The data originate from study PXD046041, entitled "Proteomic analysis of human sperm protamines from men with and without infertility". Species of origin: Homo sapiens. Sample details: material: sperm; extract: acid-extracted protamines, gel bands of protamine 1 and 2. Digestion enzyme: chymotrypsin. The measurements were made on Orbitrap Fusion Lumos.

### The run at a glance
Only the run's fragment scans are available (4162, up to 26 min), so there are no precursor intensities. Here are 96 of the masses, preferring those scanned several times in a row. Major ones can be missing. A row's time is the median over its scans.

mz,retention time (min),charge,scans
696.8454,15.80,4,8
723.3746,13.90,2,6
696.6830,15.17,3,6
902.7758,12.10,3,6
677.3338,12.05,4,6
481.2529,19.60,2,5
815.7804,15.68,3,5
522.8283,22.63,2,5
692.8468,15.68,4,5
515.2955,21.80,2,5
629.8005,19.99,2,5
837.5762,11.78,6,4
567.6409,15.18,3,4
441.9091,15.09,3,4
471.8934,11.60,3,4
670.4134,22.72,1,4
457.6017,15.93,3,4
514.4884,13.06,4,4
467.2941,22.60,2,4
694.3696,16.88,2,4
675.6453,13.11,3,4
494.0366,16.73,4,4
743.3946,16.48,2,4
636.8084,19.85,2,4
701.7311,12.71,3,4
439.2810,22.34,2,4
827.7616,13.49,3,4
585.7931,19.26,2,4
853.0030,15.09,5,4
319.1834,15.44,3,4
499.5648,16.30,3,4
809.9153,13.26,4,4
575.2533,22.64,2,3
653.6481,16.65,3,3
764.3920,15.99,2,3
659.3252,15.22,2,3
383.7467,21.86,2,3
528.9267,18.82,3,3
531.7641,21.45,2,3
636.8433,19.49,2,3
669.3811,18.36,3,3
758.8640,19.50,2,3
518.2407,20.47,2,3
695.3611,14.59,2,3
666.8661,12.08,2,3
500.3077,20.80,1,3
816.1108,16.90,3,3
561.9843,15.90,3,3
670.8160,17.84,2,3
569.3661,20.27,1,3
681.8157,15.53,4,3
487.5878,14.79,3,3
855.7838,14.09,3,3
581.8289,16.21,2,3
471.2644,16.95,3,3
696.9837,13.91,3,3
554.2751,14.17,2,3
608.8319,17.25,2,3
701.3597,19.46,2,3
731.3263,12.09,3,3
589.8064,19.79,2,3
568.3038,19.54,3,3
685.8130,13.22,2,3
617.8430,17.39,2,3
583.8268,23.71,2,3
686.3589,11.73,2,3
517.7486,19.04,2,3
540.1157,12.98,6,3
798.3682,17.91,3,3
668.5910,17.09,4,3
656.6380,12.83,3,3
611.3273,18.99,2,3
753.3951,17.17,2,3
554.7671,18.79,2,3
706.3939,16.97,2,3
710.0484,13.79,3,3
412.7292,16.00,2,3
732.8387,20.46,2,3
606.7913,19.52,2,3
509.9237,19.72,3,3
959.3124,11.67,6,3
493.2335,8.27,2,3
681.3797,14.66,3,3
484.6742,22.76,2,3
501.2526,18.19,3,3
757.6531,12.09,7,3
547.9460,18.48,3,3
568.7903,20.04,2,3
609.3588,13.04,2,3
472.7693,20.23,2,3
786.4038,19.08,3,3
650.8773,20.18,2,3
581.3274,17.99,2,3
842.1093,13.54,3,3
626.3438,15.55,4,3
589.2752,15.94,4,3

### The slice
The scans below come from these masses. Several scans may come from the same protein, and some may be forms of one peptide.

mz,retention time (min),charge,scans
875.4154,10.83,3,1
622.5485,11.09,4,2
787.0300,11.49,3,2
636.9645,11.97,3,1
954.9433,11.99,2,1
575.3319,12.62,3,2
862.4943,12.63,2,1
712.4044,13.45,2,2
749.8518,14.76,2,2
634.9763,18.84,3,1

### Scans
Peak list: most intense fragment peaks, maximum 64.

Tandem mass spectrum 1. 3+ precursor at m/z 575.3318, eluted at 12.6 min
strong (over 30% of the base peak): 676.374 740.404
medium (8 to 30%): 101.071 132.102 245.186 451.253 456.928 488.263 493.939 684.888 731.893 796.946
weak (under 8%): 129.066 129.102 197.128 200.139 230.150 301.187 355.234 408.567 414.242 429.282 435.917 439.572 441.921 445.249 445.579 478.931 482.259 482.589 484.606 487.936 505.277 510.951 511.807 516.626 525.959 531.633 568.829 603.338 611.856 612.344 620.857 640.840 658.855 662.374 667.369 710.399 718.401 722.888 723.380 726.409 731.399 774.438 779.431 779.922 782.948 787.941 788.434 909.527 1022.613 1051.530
Possible sequences:
1) KATKSKQHLGGSQQLL (confidence 99%)
Ion assignments: y1 at 132.102, y2 at 245.186, b2 at 200.139, b3 at 301.187, b4 at 429.282, b8 at 909.527, b9 at 1022.613, b9++ at 511.807, b11++ at 568.829, b12++ at 612.344, b13++ at 676.374, b14++ at 740.404, b15++ at 796.946, y3-H2O at 355.234, b12-H2O++ at 603.338, b13-H2O++ at 667.369, b14-H2O++ at 731.399, b14-NH3++ at 731.893, b15-H2O++ at 787.941, b15-NH3++ at 788.434, internal TK at 230.150, Imm-Q at 101.071

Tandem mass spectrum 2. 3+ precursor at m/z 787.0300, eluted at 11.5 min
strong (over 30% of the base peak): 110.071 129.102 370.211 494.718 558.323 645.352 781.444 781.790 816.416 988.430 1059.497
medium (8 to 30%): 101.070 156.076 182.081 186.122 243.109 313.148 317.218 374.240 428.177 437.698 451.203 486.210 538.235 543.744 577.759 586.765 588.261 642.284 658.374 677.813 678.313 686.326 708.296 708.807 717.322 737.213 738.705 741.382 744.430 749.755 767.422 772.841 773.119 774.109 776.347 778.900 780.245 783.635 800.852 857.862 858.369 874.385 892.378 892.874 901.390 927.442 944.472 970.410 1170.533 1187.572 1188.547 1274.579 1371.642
Possible sequences:
1) GGQAHHGTQNPSQDQGNSPSGKGL (confidence 99%)
Ion assignments: y3 at 317.218, y4 at 374.240, y6 at 558.323, y7 at 645.352, y9 at 816.416, y10 at 944.472, y11 at 1059.497, y12 at 1187.572, y13 at 1274.579, y14 at 1371.642, y14++ at 686.326, b3 at 243.109, b5 at 451.203, b6 at 588.261, b9 at 874.385, b9++ at 437.698, b10 at 988.430, b10++ at 494.718, b12++ at 586.765, b14++ at 708.296, b16++ at 800.852, b17++ at 857.862, b18++ at 901.390, y8-H2O at 741.382, y10-NH3 at 927.442, y12-NH3 at 1170.533, y14-NH3++ at 677.813, b10-H2O at 970.410, b10-NH3++ at 486.210, b12-H2O++ at 577.759, b13-NH3++ at 642.284, b18-H2O++ at 892.378, b18-NH3++ at 892.874, internal GK at 186.122, internal PSQ at 313.148, internal PSQD at 428.177, Imm-Q at 101.070, Imm-H at 110.071, y14-NH3++ M+1 at 678.313, b17++ M+1 at 858.369

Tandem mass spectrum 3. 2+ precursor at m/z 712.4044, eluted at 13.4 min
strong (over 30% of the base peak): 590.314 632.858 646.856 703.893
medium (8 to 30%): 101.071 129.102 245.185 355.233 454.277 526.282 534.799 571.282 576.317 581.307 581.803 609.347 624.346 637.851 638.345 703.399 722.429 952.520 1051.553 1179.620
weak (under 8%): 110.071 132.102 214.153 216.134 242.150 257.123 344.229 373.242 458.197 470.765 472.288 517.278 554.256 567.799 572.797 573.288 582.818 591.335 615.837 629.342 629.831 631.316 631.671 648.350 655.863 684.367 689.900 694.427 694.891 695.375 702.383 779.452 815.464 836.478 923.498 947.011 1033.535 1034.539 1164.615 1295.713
Against scan 1, this peptide measures about 300.18 Da lighter. Shared peaks include that scan's y1 and y2. Moved by the same mass, divided by the ion's charge: that scan's b8 to 609.347 (b5 here), b9 to 722.429 (b6 here), b13++ to 526.282 (b10++ here), b14++ to 590.314 (b11++ here), b15++ to 646.856 (b12++ here).
Possible sequences:
1) KSKQHLGGSQQLL (confidence 99%)
Ion assignments: y1 at 132.102, y2 at 245.185, y3 at 373.242, y7 at 702.383, y8 at 815.464, y9 at 952.520, y12 at 1295.713, y12++ at 648.350, b2 at 216.134, b3 at 344.229, b4 at 472.288, b5 at 609.347, b6 at 722.429, b7 at 779.452, b8 at 836.478, b9 at 923.498, b10 at 1051.553, b10++ at 526.282, b11 at 1179.620, b11++ at 590.314, b12++ at 646.856, y3-H2O at 355.233, y7-H2O at 684.367, b4-H2O at 454.277, b5-H2O at 591.335, b10-NH3 at 1034.539, b10-H2O++ at 517.278, b11-H2O++ at 581.307, b11-NH3++ at 581.803, b12-H2O++ at 637.851, b12-NH3++ at 638.345, p-H2O++ at 703.399, p-NH3++ at 703.893, internal QL-CO at 214.153, internal QL at 242.150, internal QQ at 257.123, Imm-Q at 101.071, Imm-H at 110.071

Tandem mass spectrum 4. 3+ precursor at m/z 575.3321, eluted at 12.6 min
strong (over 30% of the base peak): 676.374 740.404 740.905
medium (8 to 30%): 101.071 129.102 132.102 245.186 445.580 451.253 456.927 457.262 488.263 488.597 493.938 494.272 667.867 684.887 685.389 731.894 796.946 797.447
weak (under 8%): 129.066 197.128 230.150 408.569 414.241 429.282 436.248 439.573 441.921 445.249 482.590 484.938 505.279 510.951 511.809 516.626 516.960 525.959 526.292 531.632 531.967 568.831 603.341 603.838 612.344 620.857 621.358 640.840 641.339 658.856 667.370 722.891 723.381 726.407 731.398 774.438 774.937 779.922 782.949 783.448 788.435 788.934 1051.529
The same precursor as scan 1 and at about the same time. Shared peaks include that scan's b9++, b11++, b12++, b13++, b14++, b15++, y1 and y2.
Possible sequences:
1) KATKSKQHLGGSQQLL (confidence 90%)
Ion assignments: y1 at 132.102, y2 at 245.186, b4 at 429.282, b9++ at 511.809, b11++ at 568.831, b12++ at 612.344, b13++ at 676.374, b14++ at 740.404, b15++ at 796.946, y8-H2O at 797.447, b12-H2O++ at 603.341, b12-NH3++ at 603.838, b13-H2O++ at 667.370, b13-NH3++ at 667.867, b14-H2O++ at 731.398, b14-NH3++ at 731.894, b15-NH3++ at 788.435, internal TK at 230.150, Imm-Q at 101.071, b14++ M+1 at 740.905, b15-NH3++ M+1 at 788.934

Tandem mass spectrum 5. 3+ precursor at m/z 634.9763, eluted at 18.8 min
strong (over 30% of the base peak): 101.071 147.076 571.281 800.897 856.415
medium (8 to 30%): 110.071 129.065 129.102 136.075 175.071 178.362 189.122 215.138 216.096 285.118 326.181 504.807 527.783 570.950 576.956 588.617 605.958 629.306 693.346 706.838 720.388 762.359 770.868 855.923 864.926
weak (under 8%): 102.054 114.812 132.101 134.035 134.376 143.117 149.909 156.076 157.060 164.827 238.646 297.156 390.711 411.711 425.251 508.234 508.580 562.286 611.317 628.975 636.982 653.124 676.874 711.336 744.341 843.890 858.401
Possible sequences:
1) SSQC[Carbamidomethyl]SN[Deamidated]TEKRLWVHGL (confidence 75%)
2) SSQ[Deamidated]C[Carbamidomethyl]SNTEKRLWVHGL (confidence 15%)
Ion assignments for the first candidate: y1 at 132.101, y2 at 189.122, y3 at 326.181, y4 at 425.251, y8++ at 504.807, y13++ at 800.897, y14++ at 864.926, y14+++ at 576.956, b2 at 175.071, y14-H2O++ at 855.923, y14-NH3++ at 856.415, b2-H2O at 157.060, b3-H2O at 285.118, a2 at 147.076, p-H2O+++ at 628.975, p-NH3+++ at 629.306, internal SQ at 216.096, Imm-Q at 101.071, Imm-E at 102.054, Imm-H at 110.071

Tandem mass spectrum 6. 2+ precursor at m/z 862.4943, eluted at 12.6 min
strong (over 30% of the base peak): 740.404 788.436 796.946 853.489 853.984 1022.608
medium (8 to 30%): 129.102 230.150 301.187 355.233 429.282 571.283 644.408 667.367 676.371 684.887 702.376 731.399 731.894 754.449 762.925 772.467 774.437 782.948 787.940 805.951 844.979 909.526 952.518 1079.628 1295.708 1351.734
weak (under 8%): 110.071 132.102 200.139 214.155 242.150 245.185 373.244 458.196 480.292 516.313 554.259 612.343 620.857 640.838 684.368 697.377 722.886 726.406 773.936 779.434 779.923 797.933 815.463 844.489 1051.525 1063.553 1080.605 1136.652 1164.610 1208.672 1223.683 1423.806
The same neutral mass as scan 4, in a different charge state and at about the same time. The peaks in common include that scan's b4, b12++, b13++, b14++, b15++, y1 and y2.
Possible sequences:
1) KATKSKQHLGGSQQLL (confidence 99%)
Ion assignments: y1 at 132.102, y2 at 245.185, y3 at 373.244, y7 at 702.376, y8 at 815.463, y9 at 952.518, y11 at 1208.672, y12 at 1295.708, y13 at 1423.806, y14++ at 762.925, b2 at 200.139, b3 at 301.187, b4 at 429.282, b5 at 516.313, b6 at 644.408, b7 at 772.467, b8 at 909.526, b9 at 1022.608, b10 at 1079.628, b11 at 1136.652, b12 at 1223.683, b12++ at 612.343, b13 at 1351.734, b13++ at 676.371, b14++ at 740.404, b15++ at 796.946, y3-H2O at 355.233, y7-H2O at 684.368, y10-NH3 at 1063.553, b7-H2O at 754.449, b13-H2O++ at 667.367, b14-H2O++ at 731.399, b14-NH3++ at 731.894, b15-H2O++ at 787.940, b15-NH3++ at 788.436, p-H2O++ at 853.489, p-NH3++ at 853.984, internal QL-CO at 214.155, internal TK at 230.150, internal QL at 242.150, Imm-H at 110.071

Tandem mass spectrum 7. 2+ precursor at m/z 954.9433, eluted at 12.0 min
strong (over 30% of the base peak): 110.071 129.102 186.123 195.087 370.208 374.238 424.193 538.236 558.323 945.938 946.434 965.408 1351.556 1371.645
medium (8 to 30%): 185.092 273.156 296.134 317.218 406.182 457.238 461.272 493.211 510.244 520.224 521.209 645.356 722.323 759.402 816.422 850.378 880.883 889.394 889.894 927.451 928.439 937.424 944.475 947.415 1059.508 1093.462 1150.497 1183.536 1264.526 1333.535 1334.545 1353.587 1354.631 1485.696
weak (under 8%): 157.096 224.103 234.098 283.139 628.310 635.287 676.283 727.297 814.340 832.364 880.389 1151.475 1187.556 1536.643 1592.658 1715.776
Relative to scan 2, the neutral mass is about 450.20 Da lighter. The peaks in common include that scan's y4, y6, y7, y9, y10, y11, y12 and y14. Moved by the same mass, divided by the ion's charge: scan 2's b9 to 424.193 (b4 here), b10 to 538.236 (b5 here), b18++ to 676.283 (b13++ here).
Possible sequences:
1) HGTQNPSQDQGNSPSGKGL (confidence 99%)
Ion assignments: y3 at 317.218, y4 at 374.238, y5 at 461.272, y6 at 558.323, y7 at 645.356, y8 at 759.402, y9 at 816.422, y10 at 944.475, y11 at 1059.508, y12 at 1187.556, y14 at 1371.645, y15 at 1485.696, b2 at 195.087, b3 at 296.134, b4 at 424.193, b5 at 538.236, b6 at 635.287, b7 at 722.323, b8 at 850.378, b9 at 965.408, b10 at 1093.462, b12 at 1264.526, b13 at 1351.556, b13++ at 676.283, b16 at 1592.658, b18++ at 889.394, y10-NH3 at 927.451, y14-NH3 at 1354.631, b4-H2O at 406.182, b5-H2O at 520.224, b5-NH3 at 521.209, b8-H2O at 832.364, b13-H2O at 1333.535, b13-NH3 at 1334.545, b18-H2O++ at 880.389, b18-NH3++ at 880.883, a5 at 510.244, p-H2O++ at 945.938, p-NH3++ at 946.434, internal PS-CO at 157.096, internal PS at 185.092, internal GK at 186.123, internal SGK at 273.156, internal PSGK at 370.208, Imm-H at 110.071, b18++ M+1 at 889.894

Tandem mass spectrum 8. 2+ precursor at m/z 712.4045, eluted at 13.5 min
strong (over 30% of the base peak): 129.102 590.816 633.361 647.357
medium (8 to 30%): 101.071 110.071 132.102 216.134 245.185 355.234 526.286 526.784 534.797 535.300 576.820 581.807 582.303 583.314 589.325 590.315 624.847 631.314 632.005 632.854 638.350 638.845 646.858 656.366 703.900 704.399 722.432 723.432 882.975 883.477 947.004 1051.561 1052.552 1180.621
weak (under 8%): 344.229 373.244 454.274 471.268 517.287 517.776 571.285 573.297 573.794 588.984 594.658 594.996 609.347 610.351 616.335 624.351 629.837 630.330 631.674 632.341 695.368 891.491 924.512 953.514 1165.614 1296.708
The same precursor as scan 3 and at about the same time. The peaks in common include scan 3's b6, b10, b10++, b11++, b12++, y1, y2 and y3.
Possible sequences:
1) KSKQHLGGSQQLL (confidence 99%)
Ion assignments: y1 at 132.102, y2 at 245.185, y3 at 373.244, b2 at 216.134, b3 at 344.229, b5 at 609.347, b6 at 722.432, b10 at 1051.561, b10++ at 526.286, b11++ at 590.315, b12++ at 646.858, y3-H2O at 355.234, b4-H2O at 454.274, b10-NH3++ at 517.776, b11-NH3++ at 581.807, b12-NH3++ at 638.350, Imm-Q at 101.071, Imm-H at 110.071

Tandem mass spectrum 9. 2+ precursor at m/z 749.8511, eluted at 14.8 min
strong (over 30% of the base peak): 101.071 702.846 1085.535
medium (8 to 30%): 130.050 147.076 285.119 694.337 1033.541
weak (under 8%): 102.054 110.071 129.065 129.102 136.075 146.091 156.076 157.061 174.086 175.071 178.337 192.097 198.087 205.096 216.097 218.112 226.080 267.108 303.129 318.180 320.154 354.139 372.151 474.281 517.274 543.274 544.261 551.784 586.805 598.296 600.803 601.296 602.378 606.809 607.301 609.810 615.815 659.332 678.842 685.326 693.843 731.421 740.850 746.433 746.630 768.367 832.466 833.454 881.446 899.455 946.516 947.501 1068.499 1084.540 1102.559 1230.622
Possible sequences:
1) SSQC[Carbamidomethyl]SNTEKRLW as its M+3 isotope (confidence 90%)
Ion assignments: y1 at 205.096, y2 at 318.180, y3 at 474.281, y4 at 602.378, y5 at 731.421, y6 at 832.466, y7 at 946.516, y8 at 1033.541, y8++ at 517.274, b2 at 175.071, b3 at 303.129, b2-H2O at 157.061, b3-H2O at 285.119, a2 at 147.076, Imm-Q at 101.071, Imm-E at 102.054

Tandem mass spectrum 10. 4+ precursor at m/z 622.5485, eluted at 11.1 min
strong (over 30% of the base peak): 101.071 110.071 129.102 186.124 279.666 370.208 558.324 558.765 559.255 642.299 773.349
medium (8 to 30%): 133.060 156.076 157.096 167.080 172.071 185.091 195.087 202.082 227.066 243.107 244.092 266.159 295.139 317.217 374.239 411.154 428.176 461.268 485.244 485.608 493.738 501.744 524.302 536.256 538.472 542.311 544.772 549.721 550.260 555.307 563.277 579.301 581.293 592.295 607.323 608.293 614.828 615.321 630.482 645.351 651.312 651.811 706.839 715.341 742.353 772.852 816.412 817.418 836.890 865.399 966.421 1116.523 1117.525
Against scan 2, this peptide measures about 128.10 Da heavier. Shared peaks include scan 2's y3, y4, y6, y7 and y9. Shifted by that mass, divided by the ion's charge: that scan's b5 to 579.301 (b6 here), b9++ to 501.744 (b10++ here), b10 to 1116.523 (b11 here), b10++ to 558.765 (b11++ here).
Possible sequences:
1) KGGQAHHGTQNPSQDQGNSPSGKGL (confidence 90%)
Ion assignments: y3 at 317.217, y4 at 374.239, y5 at 461.268, y6 at 558.324, y6++ at 279.666, y7 at 645.351, y9 at 816.412, b2 at 186.124, b6 at 579.301, b10++ at 501.744, b11 at 1116.523, b11++ at 558.765, b11-NH3++ at 550.260, b13-NH3++ at 642.299, internal GGQ at 243.107, internal PSGK at 370.208, internal PSQD at 428.176, Imm-Q at 101.071, Imm-H at 110.071, b11 M+1 at 1117.525

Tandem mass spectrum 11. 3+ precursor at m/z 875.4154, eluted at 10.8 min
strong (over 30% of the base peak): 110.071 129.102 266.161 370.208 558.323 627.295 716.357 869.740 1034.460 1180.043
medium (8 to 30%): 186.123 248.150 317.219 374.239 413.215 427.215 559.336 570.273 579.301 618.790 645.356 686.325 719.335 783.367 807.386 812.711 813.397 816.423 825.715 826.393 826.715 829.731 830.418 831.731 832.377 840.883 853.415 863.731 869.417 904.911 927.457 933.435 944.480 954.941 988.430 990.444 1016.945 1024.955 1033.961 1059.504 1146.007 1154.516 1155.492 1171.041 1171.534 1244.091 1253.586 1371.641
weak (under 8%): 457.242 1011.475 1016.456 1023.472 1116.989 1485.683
Relative to scan 10, this peptide measures about 137.06 Da heavier. Recurring here: that scan's y3, y4, y6, y7 and y9. Moved by the same mass, divided by the ion's charge: scan 10's b6 to 716.357 (b7 here), b10++ to 570.273 (b11++ here), b11 to 1253.586 (b12 here), b11++ to 627.295 (b12++ here).
Possible sequences:
1) HKGGQAHHGTQNPSQDQGNSPSGKGL (confidence 99%)
Ion assignments: y3 at 317.219, y4 at 374.239, y6 at 558.323, y7 at 645.356, y9 at 816.423, y10 at 944.480, y11 at 1059.504, y14 at 1371.641, y14++ at 686.325, y15 at 1485.683, y16++ at 807.386, y19++ at 954.941, y20++ at 1023.472, y24++ at 1180.043, y25++ at 1244.091, y25+++ at 829.731, b2 at 266.161, b6 at 579.301, b7 at 716.357, b8 at 853.415, b8++ at 427.215, b10 at 1011.475, b11++ at 570.273, b12 at 1253.586, b12++ at 627.295, b14++ at 719.335, b15++ at 783.367, b16++ at 840.883, b17++ at 904.911, b18++ at 933.435, b19++ at 990.444, b20++ at 1033.961, b23++ at 1154.516, y10-NH3 at 927.457, y24-H2O++ at 1171.041, y24-NH3++ at 1171.534, b2-H2O at 248.150, b12-NH3++ at 618.790, b16-NH3++ at 832.377, b20-H2O++ at 1024.955, b22-H2O++ at 1116.989, b23-NH3++ at 1146.007, p-H2O+++ at 869.417, p-NH3+++ at 869.740, internal KG at 186.123, internal PSGK at 370.208, Imm-H at 110.071, b20++ M+1 at 1034.460

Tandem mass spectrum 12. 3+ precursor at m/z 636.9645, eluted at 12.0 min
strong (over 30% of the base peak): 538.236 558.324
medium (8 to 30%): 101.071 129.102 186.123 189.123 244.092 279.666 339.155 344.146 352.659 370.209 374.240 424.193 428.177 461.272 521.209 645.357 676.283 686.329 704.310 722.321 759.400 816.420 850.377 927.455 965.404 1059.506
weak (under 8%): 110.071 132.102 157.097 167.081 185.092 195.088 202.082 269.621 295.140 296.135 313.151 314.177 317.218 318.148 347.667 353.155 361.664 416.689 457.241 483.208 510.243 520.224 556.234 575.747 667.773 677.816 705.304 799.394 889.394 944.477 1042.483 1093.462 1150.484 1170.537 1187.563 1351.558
Same neutral mass as scan 7, at another charge and at about the same time. The peaks in common include scan 7's y5, y6, y7, y8, y9, y10, y11 and y12.
Possible sequences:
1) HGTQNPSQDQGNSPSGKGL (confidence 99%)
Ion assignments: y1 at 132.102, y2 at 189.123, y3 at 317.218, y4 at 374.240, y5 at 461.272, y6 at 558.324, y6++ at 279.666, y7 at 645.357, y8 at 759.400, y9 at 816.420, y10 at 944.477, y11 at 1059.506, y12 at 1187.563, y14++ at 686.329, b2 at 195.088, b3 at 296.135, b4 at 424.193, b5 at 538.236, b5++ at 269.621, b6++ at 318.148, b7 at 722.321, b7++ at 361.664, b8 at 850.377, b9 at 965.404, b9++ at 483.208, b10 at 1093.462, b11 at 1150.484, b11++ at 575.747, b13 at 1351.558, b13++ at 676.283, b18++ at 889.394, y7-H2O++ at 314.177, y9-NH3 at 799.394, y10-NH3 at 927.455, y11-NH3 at 1042.483, y12-NH3 at 1170.537, y14-NH3++ at 677.816, b5-H2O at 520.224, b5-NH3 at 521.209, b7-H2O at 704.310, b7-H2O++ at 352.659, b8-H2O++ at 416.689, b13-NH3++ at 667.773, a5 at 510.243, internal PS-CO at 157.097, internal PS-H2O at 167.081, internal PS at 185.092, internal GK at 186.123, internal NS at 202.082, internal QD at 244.092, internal PSQ-H2O at 295.140, internal PSQ at 313.151, internal PSGK at 370.209, internal PSQD at 428.177, internal PSQDQ at 556.234, Imm-Q at 101.071, Imm-H at 110.071

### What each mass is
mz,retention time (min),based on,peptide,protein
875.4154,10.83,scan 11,HKGGQAHHGTQNPSQDQGNSPSGKGL,SEMG2
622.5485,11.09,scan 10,KGGQAHHGTQNPSQDQGNSPSGKGL,SEMG2
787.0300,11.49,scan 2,GGQAHHGTQNPSQDQGNSPSGKGL,SEMG2
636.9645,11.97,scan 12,HGTQNPSQDQGNSPSGKGL,SEMG2
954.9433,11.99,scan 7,HGTQNPSQDQGNSPSGKGL,SEMG2
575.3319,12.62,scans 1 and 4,KATKSKQHLGGSQQLL,SEMG2
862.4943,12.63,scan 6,KATKSKQHLGGSQQLL,SEMG2
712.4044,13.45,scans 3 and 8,KSKQHLGGSQQLL,SEMG2
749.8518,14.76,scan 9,SSQC[Carbamidomethyl]SNTEKRLW as its M+3 isotope,SEMG2
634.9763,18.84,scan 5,SSQC[Carbamidomethyl]SN[Deamidated]TEKRLWVHGL (uncertain),SEMG2

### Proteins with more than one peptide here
- Scans 1, 2, 3, 4, 5, 6, 7, 8, 9, 10, 11 and 12: 8 peptides of Semenogelin-2 (SEMG2, Q02383). These scans cover residues 92-107 and 130-171 of its 582 residues.